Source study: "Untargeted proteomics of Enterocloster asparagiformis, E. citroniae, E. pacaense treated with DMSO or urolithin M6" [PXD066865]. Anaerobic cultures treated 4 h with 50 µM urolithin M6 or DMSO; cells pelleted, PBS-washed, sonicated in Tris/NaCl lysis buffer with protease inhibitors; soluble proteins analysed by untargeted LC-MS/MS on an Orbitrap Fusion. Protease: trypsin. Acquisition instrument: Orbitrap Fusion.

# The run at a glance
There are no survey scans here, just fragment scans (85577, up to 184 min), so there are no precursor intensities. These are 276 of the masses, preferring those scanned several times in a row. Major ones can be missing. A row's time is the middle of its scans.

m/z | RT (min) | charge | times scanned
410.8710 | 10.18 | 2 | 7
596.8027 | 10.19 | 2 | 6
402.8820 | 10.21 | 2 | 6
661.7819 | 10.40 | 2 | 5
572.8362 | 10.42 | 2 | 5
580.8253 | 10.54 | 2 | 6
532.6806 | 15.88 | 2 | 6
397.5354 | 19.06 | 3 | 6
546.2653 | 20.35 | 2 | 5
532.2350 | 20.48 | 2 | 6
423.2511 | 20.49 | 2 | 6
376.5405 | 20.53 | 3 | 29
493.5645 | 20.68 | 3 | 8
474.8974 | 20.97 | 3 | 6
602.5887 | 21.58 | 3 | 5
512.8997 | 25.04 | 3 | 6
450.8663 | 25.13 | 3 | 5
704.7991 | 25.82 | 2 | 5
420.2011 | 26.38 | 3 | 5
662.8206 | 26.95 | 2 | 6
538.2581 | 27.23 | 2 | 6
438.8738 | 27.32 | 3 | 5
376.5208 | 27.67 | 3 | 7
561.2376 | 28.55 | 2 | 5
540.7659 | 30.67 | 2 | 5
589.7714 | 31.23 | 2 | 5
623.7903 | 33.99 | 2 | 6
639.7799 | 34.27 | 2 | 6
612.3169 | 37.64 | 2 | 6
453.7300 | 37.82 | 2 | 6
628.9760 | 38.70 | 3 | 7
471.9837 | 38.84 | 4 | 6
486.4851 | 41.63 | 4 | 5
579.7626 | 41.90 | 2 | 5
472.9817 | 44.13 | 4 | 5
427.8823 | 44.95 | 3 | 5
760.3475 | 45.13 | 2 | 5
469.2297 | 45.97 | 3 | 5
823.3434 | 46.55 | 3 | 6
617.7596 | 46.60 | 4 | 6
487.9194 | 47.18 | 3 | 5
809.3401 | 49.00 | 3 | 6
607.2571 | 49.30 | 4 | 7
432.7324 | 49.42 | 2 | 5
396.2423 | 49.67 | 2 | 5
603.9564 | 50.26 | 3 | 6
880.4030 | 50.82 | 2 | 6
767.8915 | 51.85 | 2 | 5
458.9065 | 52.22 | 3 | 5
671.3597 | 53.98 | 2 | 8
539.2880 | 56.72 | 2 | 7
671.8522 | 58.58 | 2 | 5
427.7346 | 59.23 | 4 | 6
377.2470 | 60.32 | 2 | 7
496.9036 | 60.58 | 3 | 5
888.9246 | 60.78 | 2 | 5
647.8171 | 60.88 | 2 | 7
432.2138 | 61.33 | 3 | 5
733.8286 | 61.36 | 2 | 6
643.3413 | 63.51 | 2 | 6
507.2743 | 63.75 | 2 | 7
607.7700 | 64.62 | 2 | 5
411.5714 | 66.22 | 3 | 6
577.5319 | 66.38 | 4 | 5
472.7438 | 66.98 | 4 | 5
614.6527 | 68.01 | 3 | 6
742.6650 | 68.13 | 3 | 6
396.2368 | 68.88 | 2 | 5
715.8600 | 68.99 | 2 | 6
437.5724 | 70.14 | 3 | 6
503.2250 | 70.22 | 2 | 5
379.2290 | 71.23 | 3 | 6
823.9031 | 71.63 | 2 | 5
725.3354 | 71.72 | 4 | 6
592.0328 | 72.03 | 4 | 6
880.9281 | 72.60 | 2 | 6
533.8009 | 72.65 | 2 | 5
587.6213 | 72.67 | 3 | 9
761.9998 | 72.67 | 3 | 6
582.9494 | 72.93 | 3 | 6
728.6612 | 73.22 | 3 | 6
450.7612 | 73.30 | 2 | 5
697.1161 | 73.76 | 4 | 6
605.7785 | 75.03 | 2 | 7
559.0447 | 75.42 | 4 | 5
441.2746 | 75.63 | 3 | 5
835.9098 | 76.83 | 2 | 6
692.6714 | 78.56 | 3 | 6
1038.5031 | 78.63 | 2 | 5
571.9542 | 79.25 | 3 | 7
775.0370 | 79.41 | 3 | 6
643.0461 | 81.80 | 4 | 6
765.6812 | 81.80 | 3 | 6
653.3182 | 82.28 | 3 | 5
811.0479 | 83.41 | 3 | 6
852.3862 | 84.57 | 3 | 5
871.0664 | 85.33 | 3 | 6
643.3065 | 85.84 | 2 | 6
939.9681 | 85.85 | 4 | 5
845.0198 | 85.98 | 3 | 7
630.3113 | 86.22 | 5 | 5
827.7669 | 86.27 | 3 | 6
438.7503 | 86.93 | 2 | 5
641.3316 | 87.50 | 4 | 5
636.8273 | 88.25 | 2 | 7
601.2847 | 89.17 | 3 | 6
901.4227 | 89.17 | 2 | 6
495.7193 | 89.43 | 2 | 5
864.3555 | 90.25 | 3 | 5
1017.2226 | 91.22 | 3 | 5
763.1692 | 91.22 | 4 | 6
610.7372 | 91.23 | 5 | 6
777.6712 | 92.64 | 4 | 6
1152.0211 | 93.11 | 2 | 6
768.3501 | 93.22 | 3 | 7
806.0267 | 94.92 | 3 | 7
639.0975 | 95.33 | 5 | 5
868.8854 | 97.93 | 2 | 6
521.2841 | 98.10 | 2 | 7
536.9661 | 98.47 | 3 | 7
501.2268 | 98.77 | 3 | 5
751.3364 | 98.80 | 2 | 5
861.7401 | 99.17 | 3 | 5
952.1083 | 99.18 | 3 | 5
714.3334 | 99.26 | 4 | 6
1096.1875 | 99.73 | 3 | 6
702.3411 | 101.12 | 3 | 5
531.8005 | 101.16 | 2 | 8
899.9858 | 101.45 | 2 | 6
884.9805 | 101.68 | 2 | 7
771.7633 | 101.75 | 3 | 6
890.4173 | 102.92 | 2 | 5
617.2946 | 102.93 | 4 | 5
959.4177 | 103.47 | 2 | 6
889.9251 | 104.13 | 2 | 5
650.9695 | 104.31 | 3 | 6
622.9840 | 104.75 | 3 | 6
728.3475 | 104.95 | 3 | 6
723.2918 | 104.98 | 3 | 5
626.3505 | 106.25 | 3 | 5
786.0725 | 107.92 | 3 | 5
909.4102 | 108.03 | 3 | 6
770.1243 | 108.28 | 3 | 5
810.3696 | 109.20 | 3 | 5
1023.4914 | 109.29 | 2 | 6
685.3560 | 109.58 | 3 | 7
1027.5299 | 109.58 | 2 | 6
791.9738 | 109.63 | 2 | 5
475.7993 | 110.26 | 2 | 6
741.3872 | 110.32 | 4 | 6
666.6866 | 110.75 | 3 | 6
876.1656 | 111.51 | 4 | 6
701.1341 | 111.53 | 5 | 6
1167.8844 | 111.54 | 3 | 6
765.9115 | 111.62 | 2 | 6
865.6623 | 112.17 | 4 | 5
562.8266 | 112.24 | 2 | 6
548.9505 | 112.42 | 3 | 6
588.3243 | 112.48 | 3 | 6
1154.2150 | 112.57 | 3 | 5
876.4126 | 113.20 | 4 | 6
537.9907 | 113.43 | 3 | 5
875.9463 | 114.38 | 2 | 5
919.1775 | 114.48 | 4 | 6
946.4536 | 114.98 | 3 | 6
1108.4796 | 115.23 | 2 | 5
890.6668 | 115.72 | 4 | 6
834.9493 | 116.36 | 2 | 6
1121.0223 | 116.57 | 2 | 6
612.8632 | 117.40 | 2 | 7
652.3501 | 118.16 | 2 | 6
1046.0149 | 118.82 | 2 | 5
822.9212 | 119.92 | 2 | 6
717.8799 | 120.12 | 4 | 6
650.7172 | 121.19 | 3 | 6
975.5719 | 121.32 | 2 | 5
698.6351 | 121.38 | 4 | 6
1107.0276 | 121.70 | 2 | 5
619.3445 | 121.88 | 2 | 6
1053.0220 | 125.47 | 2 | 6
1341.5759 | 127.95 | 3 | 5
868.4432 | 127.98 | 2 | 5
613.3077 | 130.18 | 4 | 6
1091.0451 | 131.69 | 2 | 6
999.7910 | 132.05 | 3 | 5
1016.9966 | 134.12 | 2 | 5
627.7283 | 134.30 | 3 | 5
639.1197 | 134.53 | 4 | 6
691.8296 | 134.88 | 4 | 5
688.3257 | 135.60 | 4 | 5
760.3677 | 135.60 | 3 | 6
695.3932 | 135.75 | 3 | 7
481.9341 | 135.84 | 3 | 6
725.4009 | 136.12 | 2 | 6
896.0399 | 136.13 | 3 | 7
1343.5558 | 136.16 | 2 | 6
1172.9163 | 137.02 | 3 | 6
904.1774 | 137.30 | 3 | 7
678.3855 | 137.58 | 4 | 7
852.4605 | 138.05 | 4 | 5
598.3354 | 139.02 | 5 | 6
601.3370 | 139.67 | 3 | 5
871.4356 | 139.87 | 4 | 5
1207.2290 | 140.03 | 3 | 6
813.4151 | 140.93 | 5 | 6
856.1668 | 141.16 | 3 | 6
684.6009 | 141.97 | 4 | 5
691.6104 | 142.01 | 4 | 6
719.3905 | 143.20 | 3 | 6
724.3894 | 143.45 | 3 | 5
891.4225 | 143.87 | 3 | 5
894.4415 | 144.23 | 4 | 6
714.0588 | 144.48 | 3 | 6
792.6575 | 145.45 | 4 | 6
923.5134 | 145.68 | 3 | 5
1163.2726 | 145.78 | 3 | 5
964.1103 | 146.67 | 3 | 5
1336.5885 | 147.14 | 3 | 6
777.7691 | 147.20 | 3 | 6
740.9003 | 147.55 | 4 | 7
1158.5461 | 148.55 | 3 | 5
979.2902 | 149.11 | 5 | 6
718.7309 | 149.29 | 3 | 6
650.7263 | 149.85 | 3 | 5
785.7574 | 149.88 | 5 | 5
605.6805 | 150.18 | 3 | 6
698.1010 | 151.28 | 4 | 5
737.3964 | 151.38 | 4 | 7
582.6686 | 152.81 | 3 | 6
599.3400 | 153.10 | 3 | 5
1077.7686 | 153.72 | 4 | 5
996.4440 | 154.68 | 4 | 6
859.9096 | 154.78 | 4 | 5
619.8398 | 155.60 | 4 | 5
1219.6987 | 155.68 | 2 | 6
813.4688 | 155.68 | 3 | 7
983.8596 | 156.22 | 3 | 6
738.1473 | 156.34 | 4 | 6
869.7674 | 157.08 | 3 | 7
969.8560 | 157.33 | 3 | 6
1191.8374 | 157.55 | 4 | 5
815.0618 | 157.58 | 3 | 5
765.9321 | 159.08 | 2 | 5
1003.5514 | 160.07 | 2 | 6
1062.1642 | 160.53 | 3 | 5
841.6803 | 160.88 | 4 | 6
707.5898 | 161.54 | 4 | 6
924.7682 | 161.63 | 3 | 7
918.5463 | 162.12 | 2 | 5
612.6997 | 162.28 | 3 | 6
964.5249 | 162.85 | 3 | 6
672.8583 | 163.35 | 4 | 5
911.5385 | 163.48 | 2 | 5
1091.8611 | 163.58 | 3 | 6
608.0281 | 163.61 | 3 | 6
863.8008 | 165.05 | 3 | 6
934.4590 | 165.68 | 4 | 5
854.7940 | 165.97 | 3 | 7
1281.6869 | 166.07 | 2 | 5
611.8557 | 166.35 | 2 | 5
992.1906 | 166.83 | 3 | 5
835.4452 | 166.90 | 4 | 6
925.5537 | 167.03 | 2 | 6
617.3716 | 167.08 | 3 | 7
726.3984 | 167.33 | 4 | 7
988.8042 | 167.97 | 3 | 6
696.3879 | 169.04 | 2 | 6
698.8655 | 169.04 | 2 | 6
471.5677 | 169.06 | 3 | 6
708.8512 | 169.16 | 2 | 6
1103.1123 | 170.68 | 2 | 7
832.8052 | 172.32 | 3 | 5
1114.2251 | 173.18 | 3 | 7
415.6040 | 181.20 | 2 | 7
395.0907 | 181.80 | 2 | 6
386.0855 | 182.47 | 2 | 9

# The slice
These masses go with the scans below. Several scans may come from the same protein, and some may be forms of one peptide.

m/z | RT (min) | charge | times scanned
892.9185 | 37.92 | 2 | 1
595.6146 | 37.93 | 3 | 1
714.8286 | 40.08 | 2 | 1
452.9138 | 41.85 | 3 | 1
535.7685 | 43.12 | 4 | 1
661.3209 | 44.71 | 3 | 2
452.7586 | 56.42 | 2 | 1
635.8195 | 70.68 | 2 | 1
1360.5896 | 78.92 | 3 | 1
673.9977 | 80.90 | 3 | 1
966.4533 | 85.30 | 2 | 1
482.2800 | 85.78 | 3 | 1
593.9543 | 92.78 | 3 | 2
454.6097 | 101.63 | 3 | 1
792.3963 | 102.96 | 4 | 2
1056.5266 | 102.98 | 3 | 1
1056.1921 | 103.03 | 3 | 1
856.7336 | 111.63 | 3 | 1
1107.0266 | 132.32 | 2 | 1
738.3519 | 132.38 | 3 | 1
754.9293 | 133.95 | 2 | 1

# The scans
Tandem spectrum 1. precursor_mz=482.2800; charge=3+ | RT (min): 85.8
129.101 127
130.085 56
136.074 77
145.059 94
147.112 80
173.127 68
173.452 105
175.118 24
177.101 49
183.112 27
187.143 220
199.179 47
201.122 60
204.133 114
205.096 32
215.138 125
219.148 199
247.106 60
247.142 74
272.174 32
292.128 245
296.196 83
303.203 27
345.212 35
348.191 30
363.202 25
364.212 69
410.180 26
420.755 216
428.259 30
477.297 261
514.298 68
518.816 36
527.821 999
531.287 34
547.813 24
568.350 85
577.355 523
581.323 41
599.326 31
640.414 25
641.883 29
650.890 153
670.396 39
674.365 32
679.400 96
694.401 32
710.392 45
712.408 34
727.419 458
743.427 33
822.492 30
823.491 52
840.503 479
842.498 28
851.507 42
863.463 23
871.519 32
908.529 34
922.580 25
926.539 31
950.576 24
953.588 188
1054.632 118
Peptide candidates: {"SGFVTLIGRPNVGK": "99%"}
Protein: GTPase Era (era, C0CX27, [Clostridium] asparagiforme)
Peak labels:
| m/z | ion |
|---|---|
| 147.11 | y1 |
| 204.13 | y2 |
| 303.20 | y3 |
| 514.30 | y5 |
| 670.40 | y6 |
| 727.42 | y7 |
| 364.21 | y7^2 |
| 840.50 | y8 |
| 420.76 | y8^2 |
| 953.59 | y9 |
| 477.30 | y9^2 |
| 1054.63 | y10 |
| 527.82 | y10^2 |
| 577.36 | y11^2 |
| 650.89 | y12^2 |
| 679.40 | y13^2 |
| 145.06 | b2 |
| 292.13 | b3 |
| 129.10 | y1-H2O |
| 130.09 | y1-NH3 |
| 710.39 | y7-NH3 |
| 518.82 | y10-H2O^2 |
| 568.35 | y11-H2O^2 |
| 641.88 | y12-H2O^2 |
| 173.13 | int(VT-CO) |
| 177.10 | int(GF-CO) |
| 183.11 | int(VT-H2O) |
| 187.14 | int(TL-CO) |
| 201.12 | int(VT) |
| 205.10 | int(GF) |
| 215.14 | int(TL) |
| 219.15 | int(FV-CO) |
| 247.14 | int(FV) |
| 348.19 | int(FVT) |

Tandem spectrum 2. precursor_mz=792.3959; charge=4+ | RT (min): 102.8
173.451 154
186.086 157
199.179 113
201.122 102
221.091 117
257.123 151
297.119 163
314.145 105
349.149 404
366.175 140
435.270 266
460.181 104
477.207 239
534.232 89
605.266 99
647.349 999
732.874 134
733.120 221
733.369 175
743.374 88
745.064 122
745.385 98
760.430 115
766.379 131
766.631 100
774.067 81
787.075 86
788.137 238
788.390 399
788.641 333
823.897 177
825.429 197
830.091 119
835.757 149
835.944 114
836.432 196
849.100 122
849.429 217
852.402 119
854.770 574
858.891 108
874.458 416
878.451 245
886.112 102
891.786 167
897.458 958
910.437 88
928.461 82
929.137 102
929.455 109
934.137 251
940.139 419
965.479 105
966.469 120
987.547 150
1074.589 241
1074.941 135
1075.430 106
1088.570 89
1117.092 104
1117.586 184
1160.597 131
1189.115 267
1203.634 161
Peptide candidates: {"YGQQGAGQGSGTTFRPGANKESINIPDFLR": "99%"}
Protein: Cell division protein FtsZ (ftsZ, C0D336, [Clostridium] asparagiforme)
Peak labels:
| m/z | ion |
|---|---|
| 435.27 | y3 |
| 647.35 | y5 |
| 760.43 | y6 |
| 1074.59 | y9 |
| 1203.63 | y10 |
| 835.94 | y15^2 |
| 1088.57 | y19^2 |
| 1117.09 | y20^2 |
| 745.06 | y20^3 |
| 1160.60 | y21^2 |
| 774.07 | y21^3 |
| 1189.12 | y22^2 |
| 835.76 | y23^3 |
| 854.77 | y24^3 |
| 878.45 | y25^3 |
| 897.46 | y26^3 |
| 940.14 | y27^3 |
| 221.09 | b2 |
| 349.15 | b3 |
| 477.21 | b4 |
| 534.23 | b5 |
| 605.27 | b6 |
| 460.18 | b4-NH3 |
| 1075.43 | b12-NH3 |
| 852.40 | b18-H2O^2 |
| 788.14 | parent-NH3^4 |
| 186.09 | int(GQ) |
| 201.12 | int(SI) |
| 257.12 | int(QQ) |
| 314.15 | int(GQQ) |
| 788.39 | parent-NH3^4+i |
| 788.64 | parent-NH3^4+2i |
| 1117.59 | y20^2+i |

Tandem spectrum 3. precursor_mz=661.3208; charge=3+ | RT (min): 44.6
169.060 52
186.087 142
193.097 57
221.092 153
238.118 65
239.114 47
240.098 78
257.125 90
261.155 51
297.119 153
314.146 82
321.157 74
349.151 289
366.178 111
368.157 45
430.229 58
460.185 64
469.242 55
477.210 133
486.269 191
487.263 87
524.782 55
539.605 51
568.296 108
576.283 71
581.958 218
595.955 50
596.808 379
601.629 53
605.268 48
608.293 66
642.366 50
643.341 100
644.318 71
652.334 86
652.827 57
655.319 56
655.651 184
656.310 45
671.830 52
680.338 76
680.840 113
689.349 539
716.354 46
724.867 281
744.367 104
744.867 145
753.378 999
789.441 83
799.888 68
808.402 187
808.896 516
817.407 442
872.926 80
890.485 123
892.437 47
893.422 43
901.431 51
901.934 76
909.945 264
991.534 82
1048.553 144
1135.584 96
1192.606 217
Against scan 2, this peptide measures about 1184.61 Da lighter. Shared peaks include scan 2's b2, b3, b4 and b6. Shifted by that mass, divided by the ion's charge: scan 2's y20^2 to 524.78 (y10^2 here), y21^2 to 568.30 (y11^2 here), y22^2 to 596.81 (y12^2 here).
Peptide candidates: {"YGQQGAGQGSGTTFRPGANK": "99%"}
Protein: Cell division protein FtsZ (ftsZ, C0D336, [Clostridium] asparagiforme)
Peak labels:
| m/z | ion |
|---|---|
| 261.16 | y2 |
| 486.27 | y5 |
| 642.37 | y6 |
| 789.44 | y7 |
| 890.49 | y8 |
| 991.53 | y9 |
| 1048.55 | y10 |
| 524.78 | y10^2 |
| 1135.58 | y11 |
| 568.30 | y11^2 |
| 1192.61 | y12 |
| 596.81 | y12^2 |
| 689.35 | y14^2 |
| 724.87 | y15^2 |
| 753.38 | y16^2 |
| 817.41 | y17^2 |
| 909.95 | y19^2 |
| 221.09 | b2 |
| 349.15 | b3 |
| 477.21 | b4 |
| 605.27 | b6 |
| 469.24 | y5-NH3 |
| 487.26 | y9-H2O^2 |
| 680.34 | y14-H2O^2 |
| 680.84 | y14-NH3^2 |
| 716.35 | y15-NH3^2 |
| 744.37 | y16-H2O^2 |
| 744.87 | y16-NH3^2 |
| 808.40 | y17-H2O^2 |
| 808.90 | y17-NH3^2 |
| 872.93 | y18-NH3^2 |
| 901.43 | y19-NH3^2 |
| 460.19 | b4-NH3 |
| 193.10 | a2 |
| 321.16 | a3 |
| 655.32 | parent-H2O^3 |
| 655.65 | parent-NH3^3 |
| 186.09 | int(GQ) |
| 257.13 | int(QQ) |
| 314.15 | int(GQQ) |
| 901.93 | y19-NH3^2+i |

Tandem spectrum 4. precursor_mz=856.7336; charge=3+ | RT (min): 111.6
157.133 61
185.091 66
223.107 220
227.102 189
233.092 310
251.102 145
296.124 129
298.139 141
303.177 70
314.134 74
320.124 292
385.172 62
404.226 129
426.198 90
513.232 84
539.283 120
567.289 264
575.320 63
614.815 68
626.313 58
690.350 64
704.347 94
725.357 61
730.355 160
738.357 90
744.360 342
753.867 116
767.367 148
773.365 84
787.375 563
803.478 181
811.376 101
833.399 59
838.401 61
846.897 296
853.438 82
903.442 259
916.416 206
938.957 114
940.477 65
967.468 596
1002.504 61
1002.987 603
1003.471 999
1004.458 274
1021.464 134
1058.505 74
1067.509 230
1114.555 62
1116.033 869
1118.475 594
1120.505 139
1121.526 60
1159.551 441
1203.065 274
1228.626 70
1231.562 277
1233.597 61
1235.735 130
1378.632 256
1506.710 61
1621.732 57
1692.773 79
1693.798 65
Peptide candidates: {"YSSPEAGAIADKFIDSEGYYTGAR": "99%"}
Protein: Extracellular solute-binding protein (WMQ36_00300, A0ABV1CZ31, Enterocloster hominis)
Peak labels:
| m/z | ion |
|---|---|
| 303.18 | y3 |
| 404.23 | y4 |
| 567.29 | y5 |
| 730.36 | y6 |
| 787.38 | y7 |
| 916.42 | y8 |
| 1118.48 | y10 |
| 1231.56 | y11 |
| 1378.63 | y12 |
| 1506.71 | y13 |
| 753.87 | y13^2 |
| 811.38 | y14^2 |
| 1692.77 | y15 |
| 846.90 | y15^2 |
| 903.44 | y16^2 |
| 938.96 | y17^2 |
| 967.47 | y18^2 |
| 1002.99 | y19^2 |
| 1067.51 | y20^2 |
| 1116.03 | y21^2 |
| 744.36 | y21^3 |
| 1159.55 | y22^2 |
| 773.37 | y22^3 |
| 1203.07 | y23^2 |
| 251.10 | b2 |
| 1058.51 | y20-H2O^2 |
| 233.09 | b2-H2O |
| 320.12 | b3-H2O |
| 223.11 | a2 |
| 185.09 | int(SP) |
| 227.10 | int(PE) |
| 296.12 | int(SPE-H2O) |
| 298.14 | int(PEA) |
| 314.13 | int(SPE) |
| 385.17 | int(SPEA) |
| 426.20 | int(PEAGA) |
| 539.28 | int(PEAGAI) |

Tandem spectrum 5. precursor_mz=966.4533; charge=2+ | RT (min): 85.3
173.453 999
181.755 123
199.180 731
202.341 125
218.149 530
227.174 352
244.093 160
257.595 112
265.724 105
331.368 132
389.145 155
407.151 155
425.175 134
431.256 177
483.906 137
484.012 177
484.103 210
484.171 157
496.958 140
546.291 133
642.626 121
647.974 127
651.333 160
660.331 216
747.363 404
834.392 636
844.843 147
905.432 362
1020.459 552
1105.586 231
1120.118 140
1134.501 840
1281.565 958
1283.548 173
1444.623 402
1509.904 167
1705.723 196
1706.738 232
Peptide candidates: {"LISSSYFNDASSNDNVAK": "99%"}
Protein: Uncharacterized protein YjbI with pentapeptide repeats (ABID13_004498, A0ABV2G3I1, Enterocloster citroniae)
Peak labels:
| m/z | ion |
|---|---|
| 218.15 | y2 |
| 431.26 | y4 |
| 546.29 | y5 |
| 660.33 | y6 |
| 747.36 | y7 |
| 834.39 | y8 |
| 905.43 | y9 |
| 1020.46 | y10 |
| 1134.50 | y11 |
| 1281.57 | y12 |
| 1444.62 | y13 |
| 1705.72 | y16 |
| 227.17 | b2 |
| 651.33 | b6 |
| 844.84 | y16-NH3^2 |
| 199.18 | a2 |
| 1706.74 | y16+i |

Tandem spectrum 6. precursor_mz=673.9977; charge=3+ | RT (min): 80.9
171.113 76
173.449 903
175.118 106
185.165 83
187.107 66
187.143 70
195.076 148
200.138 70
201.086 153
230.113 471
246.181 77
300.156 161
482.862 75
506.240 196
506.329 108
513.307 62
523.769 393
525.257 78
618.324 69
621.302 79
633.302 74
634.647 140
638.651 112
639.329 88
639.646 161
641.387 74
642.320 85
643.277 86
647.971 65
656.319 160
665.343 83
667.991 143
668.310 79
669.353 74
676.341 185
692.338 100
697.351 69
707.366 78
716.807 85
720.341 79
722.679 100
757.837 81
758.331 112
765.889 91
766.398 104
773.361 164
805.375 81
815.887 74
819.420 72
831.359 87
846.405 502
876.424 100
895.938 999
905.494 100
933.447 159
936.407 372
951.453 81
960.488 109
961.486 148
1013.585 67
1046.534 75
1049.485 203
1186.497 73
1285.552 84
Peptide candidates: {"TQVC[+58.0055]ASHTREDIDFIVK": "80%"}
Protein: Glycine C-acetyltransferase (WMQ36_25760, A0ABV1DGN7, Enterocloster hominis), if the peptide is right
Peak labels:
| m/z | ion |
|---|---|
| 246.18 | y2 |
| 506.33 | y4 |
| 618.32 | y10^2 |
| 765.89 | y13^2 |
| 846.41 | y14^2 |
| 895.94 | y15^2 |
| 230.11 | b2 |
| 757.84 | b13^2 |
| 831.36 | b14^2 |
| 960.49 | y8-H2O |
| 961.49 | y8-NH3 |
| 951.45 | y16-NH3^2 |
| 667.99 | parent-H2O^3 |
| 668.31 | parent-NH3^3 |
| 766.40 | y13^2+i |

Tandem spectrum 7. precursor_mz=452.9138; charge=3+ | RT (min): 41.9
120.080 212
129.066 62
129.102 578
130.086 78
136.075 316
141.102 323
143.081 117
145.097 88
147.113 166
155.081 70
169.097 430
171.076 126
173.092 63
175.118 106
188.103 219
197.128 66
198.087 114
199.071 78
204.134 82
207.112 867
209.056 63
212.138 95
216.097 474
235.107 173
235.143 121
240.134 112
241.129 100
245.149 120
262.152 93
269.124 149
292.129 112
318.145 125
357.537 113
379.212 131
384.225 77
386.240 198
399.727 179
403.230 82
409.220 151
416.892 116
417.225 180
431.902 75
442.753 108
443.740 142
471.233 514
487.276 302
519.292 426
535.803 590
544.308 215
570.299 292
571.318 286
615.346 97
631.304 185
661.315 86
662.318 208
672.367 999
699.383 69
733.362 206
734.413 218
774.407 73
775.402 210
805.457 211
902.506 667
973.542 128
Peptide candidates: {"NTAPAPASKPAFGK": "99%"}
Protein: ATP-dependent DNA helicase PcrA (CLOSTASPAR_02377, C0CZF0, [Clostridium] asparagiforme)
Peak labels:
| m/z | ion |
|---|---|
| 147.11 | y1 |
| 204.13 | y2 |
| 519.29 | y5 |
| 734.41 | y7 |
| 805.46 | y8 |
| 403.23 | y8^2 |
| 902.51 | y9 |
| 973.54 | y10 |
| 487.28 | y10^2 |
| 535.80 | y11^2 |
| 357.54 | y11^3 |
| 571.32 | y12^2 |
| 216.10 | b2 |
| 129.10 | y1-H2O |
| 130.09 | y1-NH3 |
| 442.75 | y9-H2O^2 |
| 198.09 | b2-H2O |
| 199.07 | b2-NH3 |
| 269.12 | b3-H2O |
| 188.10 | a2 |
| 240.13 | int(APA) |
| 384.23 | int(PASK) |
| 120.08 | imm(F) |

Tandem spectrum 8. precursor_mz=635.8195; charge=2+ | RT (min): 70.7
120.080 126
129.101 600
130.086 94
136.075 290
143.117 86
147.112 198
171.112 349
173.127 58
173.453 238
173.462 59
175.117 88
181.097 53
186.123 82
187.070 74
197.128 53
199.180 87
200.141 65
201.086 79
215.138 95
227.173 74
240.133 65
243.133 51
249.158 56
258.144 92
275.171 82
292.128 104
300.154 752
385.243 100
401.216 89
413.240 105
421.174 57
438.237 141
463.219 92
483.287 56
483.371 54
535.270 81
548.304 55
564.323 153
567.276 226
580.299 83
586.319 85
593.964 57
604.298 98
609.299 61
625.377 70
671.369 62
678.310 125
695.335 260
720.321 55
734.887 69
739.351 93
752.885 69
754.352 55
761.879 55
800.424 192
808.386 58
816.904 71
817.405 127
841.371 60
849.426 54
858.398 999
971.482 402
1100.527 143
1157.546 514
Peptide candidates: {"IGEIYQEYQK": "99%"}
Protein: ATP-dependent DNA helicase PcrA (CLOSTASPAR_02377, C0CZF0, [Clostridium] asparagiforme)
Peak labels:
| m/z | ion |
|---|---|
| 147.11 | y1 |
| 275.17 | y2 |
| 438.24 | y3 |
| 567.28 | y4 |
| 695.34 | y5 |
| 858.40 | y6 |
| 971.48 | y7 |
| 1100.53 | y8 |
| 1157.55 | y9 |
| 171.11 | b2 |
| 300.15 | b3 |
| 413.24 | b4 |
| 129.10 | y1-H2O |
| 130.09 | y1-NH3 |
| 258.14 | y2-NH3 |
| 678.31 | y5-NH3 |
| 841.37 | y6-NH3 |
| 143.12 | a2 |
| 385.24 | a4 |
| 187.07 | int(GE) |
| 215.14 | int(EI-CO) |
| 243.13 | int(EI) |
| 292.13 | int(YQ) |
| 421.17 | int(YQE) |
| 463.22 | int(GEIY) |
| 136.08 | imm(Y) |

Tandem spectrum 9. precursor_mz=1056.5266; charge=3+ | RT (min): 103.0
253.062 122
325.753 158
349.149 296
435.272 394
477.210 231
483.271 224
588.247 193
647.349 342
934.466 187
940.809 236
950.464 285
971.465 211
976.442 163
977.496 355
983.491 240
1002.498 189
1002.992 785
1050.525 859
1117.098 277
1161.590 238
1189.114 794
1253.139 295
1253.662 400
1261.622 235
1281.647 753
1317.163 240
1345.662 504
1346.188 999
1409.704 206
Peptide candidates: {"YGQQGAGQGSGTTFRPGANKESINIPDFLR with an M+1 precursor": "90%"}
Protein: Cell division protein FtsZ (ftsZ, C0D336, [Clostridium] asparagiforme)
Peak labels:
| m/z | ion |
|---|---|
| 435.27 | y3 |
| 647.35 | y5 |
| 1117.10 | y20^2 |
| 1189.11 | y22^2 |
| 1253.14 | y23^2 |
| 1281.65 | y24^2 |
| 1317.16 | y25^2 |
| 1345.66 | y26^2 |
| 1409.70 | y27^2 |
| 349.15 | b3 |
| 477.21 | b4 |
| 588.25 | b6-NH3 |
| 1050.53 | parent-NH3^3 |

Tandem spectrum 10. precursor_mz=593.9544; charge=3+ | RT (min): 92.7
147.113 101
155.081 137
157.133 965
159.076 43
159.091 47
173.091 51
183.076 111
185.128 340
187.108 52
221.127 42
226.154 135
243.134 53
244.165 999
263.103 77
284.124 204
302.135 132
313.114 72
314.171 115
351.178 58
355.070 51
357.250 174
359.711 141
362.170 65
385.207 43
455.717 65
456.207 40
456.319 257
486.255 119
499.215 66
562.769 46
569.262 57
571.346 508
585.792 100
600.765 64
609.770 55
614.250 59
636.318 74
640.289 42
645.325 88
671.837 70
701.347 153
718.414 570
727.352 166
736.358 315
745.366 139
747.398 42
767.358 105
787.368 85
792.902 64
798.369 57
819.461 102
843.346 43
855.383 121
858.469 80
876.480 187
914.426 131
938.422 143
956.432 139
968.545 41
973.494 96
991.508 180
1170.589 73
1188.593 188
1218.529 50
Peptide candidates: no reliable match

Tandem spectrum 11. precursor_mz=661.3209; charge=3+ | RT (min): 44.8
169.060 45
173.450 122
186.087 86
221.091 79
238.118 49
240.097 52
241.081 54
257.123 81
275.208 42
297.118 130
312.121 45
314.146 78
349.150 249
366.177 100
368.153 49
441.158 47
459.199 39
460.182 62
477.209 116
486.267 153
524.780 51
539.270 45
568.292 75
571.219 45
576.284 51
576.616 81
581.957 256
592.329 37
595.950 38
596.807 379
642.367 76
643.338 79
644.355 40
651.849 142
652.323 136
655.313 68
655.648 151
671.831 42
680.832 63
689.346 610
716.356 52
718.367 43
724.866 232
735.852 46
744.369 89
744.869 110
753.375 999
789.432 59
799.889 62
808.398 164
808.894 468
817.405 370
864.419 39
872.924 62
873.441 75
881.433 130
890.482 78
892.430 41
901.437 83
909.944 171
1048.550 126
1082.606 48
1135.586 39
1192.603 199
Same precursor as scan 3 and at about the same time. Recurring here: that scan's y11^2, y12, y12^2, y14^2, y15^2, y16^2, y17^2 and y19^2.
Peptide candidates: {"YGQQGAGQGSGTTFRPGANK": "99%"}
Protein: Cell division protein FtsZ (ftsZ, C0D336, [Clostridium] asparagiforme)
Peak labels:
| m/z | ion |
|---|---|
| 486.27 | y5 |
| 642.37 | y6 |
| 789.43 | y7 |
| 890.48 | y8 |
| 1048.55 | y10 |
| 524.78 | y10^2 |
| 1135.59 | y11 |
| 568.29 | y11^2 |
| 1192.60 | y12 |
| 596.81 | y12^2 |
| 689.35 | y14^2 |
| 724.87 | y15^2 |
| 753.38 | y16^2 |
| 817.41 | y17^2 |
| 881.43 | y18^2 |
| 909.94 | y19^2 |
| 221.09 | b2 |
| 349.15 | b3 |
| 477.21 | b4 |
| 652.32 | y13-NH3^2 |
| 680.83 | y14-NH3^2 |
| 716.36 | y15-NH3^2 |
| 744.37 | y16-H2O^2 |
| 744.87 | y16-NH3^2 |
| 808.40 | y17-H2O^2 |
| 808.89 | y17-NH3^2 |
| 872.92 | y18-NH3^2 |
| 901.44 | y19-NH3^2 |
| 459.20 | b4-H2O |
| 460.18 | b4-NH3 |
| 655.31 | parent-H2O^3 |
| 655.65 | parent-NH3^3 |
| 186.09 | int(GQ) |
| 257.12 | int(QQ) |
| 314.15 | int(GQQ) |

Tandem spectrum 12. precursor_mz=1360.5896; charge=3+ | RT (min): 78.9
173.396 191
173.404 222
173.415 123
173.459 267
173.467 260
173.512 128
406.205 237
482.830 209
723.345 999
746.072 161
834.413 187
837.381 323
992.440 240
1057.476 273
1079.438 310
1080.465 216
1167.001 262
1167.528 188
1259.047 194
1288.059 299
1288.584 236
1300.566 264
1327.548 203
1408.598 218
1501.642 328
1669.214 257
Peptide candidates: {"(-17.03)-QAPSYNTGNYGQGNAGGQGYQRPSGESQGQGYNPGYGSSR": "60%"}
Protein: Cell division protein FtsZ (ftsZ, C0D336, [Clostridium] asparagiforme), if the peptide is right
Peak labels:
| m/z | ion |
|---|---|
| 406.21 | y4 |
| 723.35 | y7 |
| 837.38 | y8 |
| 1057.48 | y10 |
| 992.44 | y19^2 |
| 1259.05 | y24^2 |
| 1408.60 | y28^2 |
| 1079.44 | b10 |
| 1167.53 | y11-H2O |
| 1167.00 | b23-NH3^2 |

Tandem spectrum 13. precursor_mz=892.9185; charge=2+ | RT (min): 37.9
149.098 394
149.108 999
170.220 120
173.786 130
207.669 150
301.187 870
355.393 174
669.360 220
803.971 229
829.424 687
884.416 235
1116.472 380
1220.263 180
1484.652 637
Peptide candidates: {"EARETEEAAEPAAEPGK": "60%"}
Protein: UDP-N-acetylglucosamine pyrophosphorylase (WMQ36_16225, A0ABV1D7Z5, Enterocloster hominis), if the peptide is right
Peak labels:
| m/z | ion |
|---|---|
| 301.19 | y3 |
| 669.36 | y7 |
| 1116.47 | b10 |
| 1484.65 | b14 |
| 884.42 | parent-NH3^2 |

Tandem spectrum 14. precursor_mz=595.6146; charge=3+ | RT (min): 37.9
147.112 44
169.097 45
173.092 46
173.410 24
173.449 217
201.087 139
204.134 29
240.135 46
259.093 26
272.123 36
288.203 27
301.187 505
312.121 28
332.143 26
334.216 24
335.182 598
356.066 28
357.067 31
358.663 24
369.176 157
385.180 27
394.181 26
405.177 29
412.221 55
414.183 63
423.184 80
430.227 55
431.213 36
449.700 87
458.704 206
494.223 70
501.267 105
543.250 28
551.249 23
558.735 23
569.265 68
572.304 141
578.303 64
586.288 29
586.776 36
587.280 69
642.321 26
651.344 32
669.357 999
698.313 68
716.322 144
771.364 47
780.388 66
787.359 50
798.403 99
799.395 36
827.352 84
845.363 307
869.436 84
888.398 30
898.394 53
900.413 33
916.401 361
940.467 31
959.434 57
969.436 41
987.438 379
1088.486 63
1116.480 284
Peptide candidates: {"EARETEEAAEPAAEPGK": "99%"}
Protein: UDP-N-acetylglucosamine pyrophosphorylase (WMQ36_16225, A0ABV1D7Z5, Enterocloster hominis)
Peak labels:
| m/z | ion |
|---|---|
| 147.11 | y1 |
| 204.13 | y2 |
| 301.19 | y3 |
| 430.23 | y4 |
| 501.27 | y5 |
| 572.30 | y6 |
| 669.36 | y7 |
| 335.18 | y7^2 |
| 798.40 | y8 |
| 869.44 | y9 |
| 940.47 | y10 |
| 201.09 | b2 |
| 587.28 | b5 |
| 716.32 | b6 |
| 358.66 | b6^2 |
| 845.36 | b7 |
| 423.18 | b7^2 |
| 916.40 | b8 |
| 458.70 | b8^2 |
| 987.44 | b9 |
| 494.22 | b9^2 |
| 1116.48 | b10 |
| 412.22 | y4-H2O |
| 651.34 | y7-H2O |
| 780.39 | y8-H2O |
| 569.27 | b5-H2O |
| 698.31 | b6-H2O |
| 827.35 | b7-H2O |
| 414.18 | b7-H2O^2 |
| 898.39 | b8-H2O |
| 449.70 | b8-H2O^2 |
| 969.44 | b9-H2O |
| 173.09 | a2 |
| 1088.49 | a10 |
| 169.10 | int(PA) |
| 240.14 | int(PAA) |
| 259.09 | int(EE) |
| 272.12 | int(EAA) |
| 369.18 | int(AAEP) |

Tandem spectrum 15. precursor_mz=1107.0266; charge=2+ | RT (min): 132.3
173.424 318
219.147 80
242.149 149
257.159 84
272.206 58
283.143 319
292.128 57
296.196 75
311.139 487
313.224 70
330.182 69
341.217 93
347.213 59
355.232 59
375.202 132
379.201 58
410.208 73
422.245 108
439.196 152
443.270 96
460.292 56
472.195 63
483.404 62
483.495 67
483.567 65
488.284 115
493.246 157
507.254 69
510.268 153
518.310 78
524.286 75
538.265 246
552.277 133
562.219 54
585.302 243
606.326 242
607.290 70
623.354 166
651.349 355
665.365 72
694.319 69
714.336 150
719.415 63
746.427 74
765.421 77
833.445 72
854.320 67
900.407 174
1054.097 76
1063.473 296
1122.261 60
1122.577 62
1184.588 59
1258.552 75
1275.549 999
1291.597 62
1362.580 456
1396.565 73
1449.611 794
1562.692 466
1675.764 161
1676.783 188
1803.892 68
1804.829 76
Peptide candidates: {"YFVGALLSSPDYGEEYFQK": "99%"}
Protein: Extracellular solute-binding protein (WMQ36_00300, A0ABV1CZ31, Enterocloster hominis)
Peak labels:
| m/z | ion |
|---|---|
| 585.30 | y4 |
| 900.41 | y7 |
| 1063.47 | y8 |
| 1275.55 | y10 |
| 1362.58 | y11 |
| 1449.61 | y12 |
| 1562.69 | y13 |
| 311.14 | b2 |
| 410.21 | b3 |
| 538.27 | b5 |
| 651.35 | b6 |
| 257.16 | y2-H2O |
| 746.43 | b7-H2O |
| 833.45 | b8-H2O |
| 283.14 | a2 |
| 510.27 | a5 |
| 623.35 | a6 |
| 242.15 | int(GAL) |
| 341.22 | int(VGAL) |
| 355.23 | int(GALL) |
| 375.20 | int(FVGA) |
| 439.20 | int(YFQ) |

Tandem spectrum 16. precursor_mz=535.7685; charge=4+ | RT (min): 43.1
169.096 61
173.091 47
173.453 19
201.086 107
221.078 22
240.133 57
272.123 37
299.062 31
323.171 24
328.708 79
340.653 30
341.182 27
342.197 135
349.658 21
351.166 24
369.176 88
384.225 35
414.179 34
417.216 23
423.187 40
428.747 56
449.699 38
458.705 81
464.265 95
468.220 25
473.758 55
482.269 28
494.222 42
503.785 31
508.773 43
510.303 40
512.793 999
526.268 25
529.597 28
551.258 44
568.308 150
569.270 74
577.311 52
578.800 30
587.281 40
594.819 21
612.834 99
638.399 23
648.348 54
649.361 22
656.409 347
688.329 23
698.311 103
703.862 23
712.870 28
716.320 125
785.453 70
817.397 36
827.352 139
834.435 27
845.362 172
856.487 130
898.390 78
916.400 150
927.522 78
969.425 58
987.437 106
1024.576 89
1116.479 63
Relative to scan 14, the neutral mass is about 355.22 Da heavier. The peaks in common include scan 14's b6, b7, b7^2, b8, b8^2, b9, b9^2 and b10. Shifted by that mass: that scan's y3 to 656.41 (y7 here), y4 to 785.45 (y8 here), y5 to 856.49 (y9 here), y6 to 927.52 (y10 here), y7 to 1024.58 (y11 here).
Peptide candidates: {"EARETEEAAEPAAEPGKGGLK": "99%"}
Protein: UDP-N-acetylglucosamine pyrophosphorylase (WMQ36_16225, A0ABV1D7Z5, Enterocloster hominis)
Peak labels:
| m/z | ion |
|---|---|
| 656.41 | y7 |
| 328.71 | y7^2 |
| 785.45 | y8 |
| 856.49 | y9 |
| 428.75 | y9^2 |
| 927.52 | y10 |
| 464.27 | y10^2 |
| 1024.58 | y11 |
| 512.79 | y11^2 |
| 342.20 | y11^3 |
| 577.31 | y12^2 |
| 612.83 | y13^2 |
| 648.35 | y14^2 |
| 712.87 | y15^2 |
| 201.09 | b2 |
| 587.28 | b5 |
| 716.32 | b6 |
| 845.36 | b7 |
| 423.19 | b7^2 |
| 916.40 | b8 |
| 458.71 | b8^2 |
| 987.44 | b9 |
| 494.22 | b9^2 |
| 1116.48 | b10 |
| 384.23 | y8-H2O^2 |
| 503.79 | y11-H2O^2 |
| 568.31 | y12-H2O^2 |
| 703.86 | y15-H2O^2 |
| 468.22 | b4-H2O |
| 569.27 | b5-H2O |
| 698.31 | b6-H2O |
| 349.66 | b6-H2O^2 |
| 827.35 | b7-H2O |
| 414.18 | b7-H2O^2 |
| 898.39 | b8-H2O |
| 449.70 | b8-H2O^2 |
| 969.43 | b9-H2O |
| 173.09 | a2 |
| 688.33 | a6 |
| 169.10 | int(PA) |
| 240.13 | int(PAA) |
| 272.12 | int(EAA) |
| 369.18 | int(AAEP) |
| 510.30 | int(PGKGGL) |

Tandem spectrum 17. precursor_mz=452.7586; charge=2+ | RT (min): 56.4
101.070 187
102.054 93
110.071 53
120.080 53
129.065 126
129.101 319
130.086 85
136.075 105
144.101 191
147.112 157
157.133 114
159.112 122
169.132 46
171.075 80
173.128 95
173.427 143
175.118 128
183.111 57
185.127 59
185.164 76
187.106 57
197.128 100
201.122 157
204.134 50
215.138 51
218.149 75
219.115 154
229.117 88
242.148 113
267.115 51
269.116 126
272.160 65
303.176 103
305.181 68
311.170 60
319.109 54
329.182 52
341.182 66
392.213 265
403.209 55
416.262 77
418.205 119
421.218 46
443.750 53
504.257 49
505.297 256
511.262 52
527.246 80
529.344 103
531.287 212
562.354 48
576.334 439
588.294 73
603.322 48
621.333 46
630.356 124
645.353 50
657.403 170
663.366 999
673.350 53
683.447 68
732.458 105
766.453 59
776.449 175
Peptide candidates: {"GALSAISSAK": "99%"}
Protein: ATP-dependent DNA helicase PcrA (CLOSTASPAR_02377, C0CZF0, [Clostridium] asparagiforme)
Peak labels:
| m/z | ion |
|---|---|
| 147.11 | y1 |
| 218.15 | y2 |
| 305.18 | y3 |
| 392.21 | y4 |
| 505.30 | y5 |
| 576.33 | y6 |
| 663.37 | y7 |
| 776.45 | y8 |
| 129.07 | b2 |
| 242.15 | b3 |
| 329.18 | b4 |
| 129.10 | y1-H2O |
| 130.09 | y1-NH3 |
| 201.12 | y2-NH3 |
| 645.35 | y7-H2O |
| 311.17 | b4-H2O |
| 101.07 | a2 |
| 443.75 | parent-H2O^2 |
| 157.13 | int(AL-CO) |
| 185.13 | int(AL) |
| 272.16 | int(ALS) |
Likely co-fragmented peptide: M(+15.99)VQIIAGR (2+), giving y1 175.12, y3 303.18, y4 416.26, y5 529.34, y6 657.40

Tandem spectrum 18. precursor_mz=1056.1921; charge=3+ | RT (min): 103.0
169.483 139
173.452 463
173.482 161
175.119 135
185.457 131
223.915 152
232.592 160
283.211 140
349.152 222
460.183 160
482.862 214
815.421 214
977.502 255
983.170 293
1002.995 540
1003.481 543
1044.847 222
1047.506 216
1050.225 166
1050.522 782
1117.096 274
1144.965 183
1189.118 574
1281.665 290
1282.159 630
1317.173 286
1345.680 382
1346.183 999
Same neutral mass as scan 2, at another charge and at about the same time. The peaks in common include that scan's b3, y20^2 and y22^2.
Peptide candidates: {"YGQQGAGQGSGTTFRPGANKESINIPDFLR": "60%"}
Protein: Cell division protein FtsZ (ftsZ, C0D336, [Clostridium] asparagiforme), if the peptide is right
Peak labels:
| m/z | ion |
|---|---|
| 175.12 | y1 |
| 1117.10 | y20^2 |
| 1189.12 | y22^2 |
| 1281.67 | y24^2 |
| 1317.17 | y25^2 |
| 1345.68 | y26^2 |
| 349.15 | b3 |
| 460.18 | b4-NH3 |
| 1050.52 | parent-NH3^3 |
| 1282.16 | y24^2+i |
| 1346.18 | y26^2+i |

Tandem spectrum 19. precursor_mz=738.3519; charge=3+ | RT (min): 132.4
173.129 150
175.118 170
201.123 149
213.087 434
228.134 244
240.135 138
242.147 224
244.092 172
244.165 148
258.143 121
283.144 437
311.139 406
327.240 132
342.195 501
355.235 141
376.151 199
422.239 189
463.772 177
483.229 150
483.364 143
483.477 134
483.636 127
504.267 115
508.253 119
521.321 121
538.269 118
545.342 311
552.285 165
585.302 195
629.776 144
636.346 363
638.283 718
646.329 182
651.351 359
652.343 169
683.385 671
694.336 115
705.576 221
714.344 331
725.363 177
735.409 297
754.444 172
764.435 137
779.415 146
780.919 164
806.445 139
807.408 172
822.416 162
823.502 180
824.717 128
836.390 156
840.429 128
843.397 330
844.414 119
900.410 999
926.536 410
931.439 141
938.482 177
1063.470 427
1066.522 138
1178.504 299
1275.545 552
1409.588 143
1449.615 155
Same neutral mass as scan 15, at another charge and at about the same time. Shared peaks include scan 15's b2, b5, b6, y4, y7, y8, y10 and y12.
Peptide candidates: {"YFVGALLSSPDYGEEYFQK": "99%"}
Protein: Extracellular solute-binding protein (WMQ36_00300, A0ABV1CZ31, Enterocloster hominis)
Peak labels:
| m/z | ion |
|---|---|
| 422.24 | y3 |
| 585.30 | y4 |
| 714.34 | y5 |
| 843.40 | y6 |
| 900.41 | y7 |
| 1063.47 | y8 |
| 1178.50 | y9 |
| 1275.55 | y10 |
| 638.28 | y10^2 |
| 1449.62 | y12 |
| 311.14 | b2 |
| 538.27 | b5 |
| 651.35 | b6 |
| 764.44 | b7 |
| 258.14 | y2-NH3 |
| 629.78 | y10-NH3^2 |
| 283.14 | a2 |
| 173.13 | int(LS-CO) |
| 201.12 | int(LS) |
| 213.09 | int(PD) |
| 228.13 | int(VGA) |
| 355.24 | int(GALL) |
| 376.15 | int(PDY) |

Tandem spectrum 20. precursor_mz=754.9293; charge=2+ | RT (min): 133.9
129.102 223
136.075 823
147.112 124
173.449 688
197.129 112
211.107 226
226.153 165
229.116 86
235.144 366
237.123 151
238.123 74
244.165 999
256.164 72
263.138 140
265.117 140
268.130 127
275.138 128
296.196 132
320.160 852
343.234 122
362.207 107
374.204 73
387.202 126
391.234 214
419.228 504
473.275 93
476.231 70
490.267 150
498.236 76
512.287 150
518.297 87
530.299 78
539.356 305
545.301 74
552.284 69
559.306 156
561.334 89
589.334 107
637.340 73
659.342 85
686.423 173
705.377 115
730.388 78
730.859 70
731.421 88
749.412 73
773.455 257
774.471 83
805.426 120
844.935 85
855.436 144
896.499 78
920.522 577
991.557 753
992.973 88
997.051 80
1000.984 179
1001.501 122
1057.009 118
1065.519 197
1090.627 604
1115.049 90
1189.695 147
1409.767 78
Peptide candidates: {"GVYVVAFSFPVVPK": "99%"}
Protein: Glycine C-acetyltransferase (WMQ36_25760, A0ABV1DGN7, Enterocloster hominis)
Peak labels:
| m/z | ion |
|---|---|
| 147.11 | y1 |
| 244.17 | y2 |
| 343.23 | y3 |
| 539.36 | y5 |
| 686.42 | y6 |
| 773.46 | y7 |
| 920.52 | y8 |
| 991.56 | y9 |
| 1090.63 | y10 |
| 1189.70 | y11 |
| 320.16 | b3 |
| 419.23 | b4 |
| 518.30 | b5 |
| 589.33 | b6 |
| 226.15 | y2-H2O |
| 805.43 | b8-H2O |
| 129.10 | a2 |
| 391.23 | a4 |
| 197.13 | int(PV) |
| 235.14 | int(VY-CO) |
| 263.14 | int(VY) |
| 296.20 | int(PVV) |
| 362.21 | int(VYV) |
| 136.08 | imm(Y) |

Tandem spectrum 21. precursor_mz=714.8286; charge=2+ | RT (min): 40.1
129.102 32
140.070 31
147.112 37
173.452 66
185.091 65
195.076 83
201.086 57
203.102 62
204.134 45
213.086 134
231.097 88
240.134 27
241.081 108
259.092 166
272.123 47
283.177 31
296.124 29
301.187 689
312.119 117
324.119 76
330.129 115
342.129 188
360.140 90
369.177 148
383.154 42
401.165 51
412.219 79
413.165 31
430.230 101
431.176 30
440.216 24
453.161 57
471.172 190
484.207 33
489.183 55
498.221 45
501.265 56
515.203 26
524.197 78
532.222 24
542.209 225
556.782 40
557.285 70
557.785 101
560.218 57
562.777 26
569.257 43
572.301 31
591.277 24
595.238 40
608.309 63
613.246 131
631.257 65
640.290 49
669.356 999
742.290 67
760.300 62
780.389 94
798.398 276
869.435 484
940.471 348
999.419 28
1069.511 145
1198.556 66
Against scan 14, the neutral mass is about 356.18 Da lighter. Shared peaks include scan 14's y3, y4, y5, y6, y7, y8, y9 and y10. Moved by the same mass: scan 14's b5 to 231.10 (b2 here), b6 to 360.14 (b3 here), b7 to 489.18 (b4 here), b8 to 560.22 (b5 here), b9 to 631.26 (b6 here).
Peptide candidates: {"ETEEAAEPAAEPGK": "99%"}
Protein: UDP-N-acetylglucosamine pyrophosphorylase (WMQ36_16225, A0ABV1D7Z5, Enterocloster hominis)
Peak labels:
| m/z | ion |
|---|---|
| 147.11 | y1 |
| 204.13 | y2 |
| 301.19 | y3 |
| 430.23 | y4 |
| 501.27 | y5 |
| 572.30 | y6 |
| 669.36 | y7 |
| 798.40 | y8 |
| 869.44 | y9 |
| 940.47 | y10 |
| 1069.51 | y11 |
| 1198.56 | y12 |
| 231.10 | b2 |
| 360.14 | b3 |
| 489.18 | b4 |
| 560.22 | b5 |
| 631.26 | b6 |
| 760.30 | b7 |
| 999.42 | b10 |
| 129.10 | y1-H2O |
| 283.18 | y3-H2O |
| 412.22 | y4-H2O |
| 780.39 | y8-H2O |
| 213.09 | b2-H2O |
| 342.13 | b3-H2O |
| 471.17 | b4-H2O |
| 542.21 | b5-H2O |
| 613.25 | b6-H2O |
| 742.29 | b7-H2O |
| 203.10 | a2 |
| 532.22 | a5 |
| 201.09 | int(EA) |
| 240.13 | int(PAA) |
| 241.08 | int(EE-H2O) |
| 259.09 | int(EE) |
| 272.12 | int(EAA) |
| 312.12 | int(EEA-H2O) |
| 330.13 | int(EEA) |
| 369.18 | int(AAEP) |
| 401.17 | int(EEAA) |
| 431.18 | int(TEEA) |

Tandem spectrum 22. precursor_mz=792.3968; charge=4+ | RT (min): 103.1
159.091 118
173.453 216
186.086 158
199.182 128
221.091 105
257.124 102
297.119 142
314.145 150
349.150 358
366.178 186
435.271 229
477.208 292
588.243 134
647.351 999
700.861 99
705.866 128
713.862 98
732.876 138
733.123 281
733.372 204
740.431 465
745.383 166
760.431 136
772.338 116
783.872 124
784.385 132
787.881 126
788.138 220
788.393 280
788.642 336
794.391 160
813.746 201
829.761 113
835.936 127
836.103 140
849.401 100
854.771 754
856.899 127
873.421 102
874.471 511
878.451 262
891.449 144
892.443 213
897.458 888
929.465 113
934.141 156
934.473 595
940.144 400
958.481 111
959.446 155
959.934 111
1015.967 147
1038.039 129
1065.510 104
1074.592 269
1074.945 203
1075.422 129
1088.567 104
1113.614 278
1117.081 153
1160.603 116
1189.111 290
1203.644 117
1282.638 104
The same precursor as scan 2 and at about the same time. Recurring here: scan 2's y19^2, y20^2, y21^2, y22^2, y24^3, y25^3, y26^3 and y27^3.
Peptide candidates: {"YGQQGAGQGSGTTFRPGANKESINIPDFLR": "99%"}
Protein: Cell division protein FtsZ (ftsZ, C0D336, [Clostridium] asparagiforme)
Peak labels:
| m/z | ion |
|---|---|
| 435.27 | y3 |
| 647.35 | y5 |
| 760.43 | y6 |
| 874.47 | y7 |
| 1074.59 | y9 |
| 1203.64 | y10 |
| 835.94 | y15^2 |
| 1038.04 | y18^2 |
| 1088.57 | y19^2 |
| 1117.08 | y20^2 |
| 1160.60 | y21^2 |
| 1189.11 | y22^2 |
| 854.77 | y24^3 |
| 878.45 | y25^3 |
| 897.46 | y26^3 |
| 940.14 | y27^3 |
| 221.09 | b2 |
| 349.15 | b3 |
| 477.21 | b4 |
| 588.24 | b6-NH3 |
| 772.34 | b8-H2O |
| 788.14 | parent-NH3^4 |
| 186.09 | int(GQ) |
| 257.12 | int(QQ) |
| 314.15 | int(GQQ) |
| 788.39 | parent-NH3^4+i |
| 788.64 | parent-NH3^4+2i |

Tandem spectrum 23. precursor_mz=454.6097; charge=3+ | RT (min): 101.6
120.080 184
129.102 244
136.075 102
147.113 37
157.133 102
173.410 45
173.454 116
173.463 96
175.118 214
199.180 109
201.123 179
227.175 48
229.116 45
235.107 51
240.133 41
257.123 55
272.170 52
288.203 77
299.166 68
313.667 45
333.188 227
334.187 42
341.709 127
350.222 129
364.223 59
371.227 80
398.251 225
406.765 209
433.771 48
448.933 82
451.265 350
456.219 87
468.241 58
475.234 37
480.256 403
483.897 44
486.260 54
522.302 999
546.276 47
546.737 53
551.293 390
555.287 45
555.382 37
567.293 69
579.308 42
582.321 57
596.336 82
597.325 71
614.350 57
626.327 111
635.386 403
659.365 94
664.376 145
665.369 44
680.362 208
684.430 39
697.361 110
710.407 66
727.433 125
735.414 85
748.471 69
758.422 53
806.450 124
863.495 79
Peptide candidates: {"KEIKDILAYLR": "99%"}
Protein: ATP-dependent DNA helicase PcrA (CLOSTASPAR_02377, C0CZF0, [Clostridium] asparagiforme)
Peak labels:
| m/z | ion |
|---|---|
| 175.12 | y1 |
| 288.20 | y2 |
| 451.27 | y3 |
| 522.30 | y4 |
| 635.39 | y5 |
| 748.47 | y6 |
| 863.50 | y7 |
| 371.23 | b3 |
| 614.35 | b5 |
| 727.43 | b6 |
| 364.22 | b6^2 |
| 240.13 | b2-H2O |
| 596.34 | b5-H2O |
| 597.33 | b5-NH3 |
| 299.17 | b5-NH3^2 |
| 710.41 | b6-NH3 |
| 448.93 | parent-NH3^3 |
| 136.08 | imm(Y) |
Likely co-fragmented peptide: AGGAQAVAALAFGTR (3+), giving b4 257.12, y3 333.19, b6 456.22, y4 480.26, y5 551.29, b7 555.29, b8 626.33, y6 664.38, b9 697.36, y7 735.41, y8 806.45

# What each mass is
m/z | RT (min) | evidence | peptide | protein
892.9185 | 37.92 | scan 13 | EARETEEAAEPAAEPGK (uncertain) | UDP-N-acetylglucosamine pyrophosphorylase (A0ABV1D7Z5), if the peptide is right
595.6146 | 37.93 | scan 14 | EARETEEAAEPAAEPGK | UDP-N-acetylglucosamine pyrophosphorylase (A0ABV1D7Z5)
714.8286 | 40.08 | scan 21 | ETEEAAEPAAEPGK | UDP-N-acetylglucosamine pyrophosphorylase (A0ABV1D7Z5)
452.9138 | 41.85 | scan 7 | NTAPAPASKPAFGK | ATP-dependent DNA helicase PcrA (C0CZF0)
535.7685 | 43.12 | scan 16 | EARETEEAAEPAAEPGKGGLK | UDP-N-acetylglucosamine pyrophosphorylase (A0ABV1D7Z5)
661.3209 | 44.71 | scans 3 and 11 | YGQQGAGQGSGTTFRPGANK | ftsZ
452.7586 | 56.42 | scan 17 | GALSAISSAK | ATP-dependent DNA helicase PcrA (C0CZF0)
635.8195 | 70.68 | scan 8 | IGEIYQEYQK | ATP-dependent DNA helicase PcrA (C0CZF0)
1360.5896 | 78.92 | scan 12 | (-17.03)-QAPSYNTGNYGQGNAGGQGYQRPSGESQGQGYNPGYGSSR (uncertain) | ftsZ, if the peptide is right
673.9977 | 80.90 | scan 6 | TQVC[+58.0055]ASHTREDIDFIVK (uncertain) | Glycine C-acetyltransferase (A0ABV1DGN7), if the peptide is right
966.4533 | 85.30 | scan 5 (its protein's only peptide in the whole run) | LISSSYFNDASSNDNVAK | Uncharacterized protein YjbI with pentapeptide repeats (A0ABV2G3I1) (rests on one peptide)
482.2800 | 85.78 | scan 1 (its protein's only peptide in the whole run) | SGFVTLIGRPNVGK | era (rests on one peptide)
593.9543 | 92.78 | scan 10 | unknown | -
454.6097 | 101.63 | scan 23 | KEIKDILAYLR | ATP-dependent DNA helicase PcrA (C0CZF0)
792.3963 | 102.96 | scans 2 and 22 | YGQQGAGQGSGTTFRPGANKESINIPDFLR | ftsZ
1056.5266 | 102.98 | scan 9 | YGQQGAGQGSGTTFRPGANKESINIPDFLR with an M+1 precursor | ftsZ
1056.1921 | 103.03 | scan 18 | YGQQGAGQGSGTTFRPGANKESINIPDFLR (uncertain) | ftsZ, if the peptide is right
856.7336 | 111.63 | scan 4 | YSSPEAGAIADKFIDSEGYYTGAR | Extracellular solute-binding protein (A0ABV1CZ31)
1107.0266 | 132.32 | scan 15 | YFVGALLSSPDYGEEYFQK | Extracellular solute-binding protein (A0ABV1CZ31)
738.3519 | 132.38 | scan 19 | YFVGALLSSPDYGEEYFQK | Extracellular solute-binding protein (A0ABV1CZ31)
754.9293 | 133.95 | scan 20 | GVYVVAFSFPVVPK | Glycine C-acetyltransferase (A0ABV1DGN7)

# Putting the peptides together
- Scans 2, 3, 9, 11 and 22: 2 peptides of Cell division protein FtsZ (ftsZ, C0D336, [Clostridium] asparagiforme). These scans cover residues 405-434 of its 437 residues. Scans 12 and 18 may belong here too.
- Scans 4, 15 and 19: 2 peptides of Extracellular solute-binding protein (WMQ36_00300, A0ABV1CZ31, Enterocloster hominis). These scans cover residues 146-169 and 216-234 of its 372 residues.
- Scans 7, 8, 17 and 23: 4 peptides of ATP-dependent DNA helicase PcrA (CLOSTASPAR_02377, C0CZF0, [Clostridium] asparagiforme). These scans cover residues 129-138, 160-169, 373-383 and 694-707 of its 769 residues.
- Scans 14, 16 and 21: 3 peptides of UDP-N-acetylglucosamine pyrophosphorylase (WMQ36_16225, A0ABV1D7Z5, Enterocloster hominis). These scans cover residues 223-243 of its 246 residues. Scan 13 may belong here too.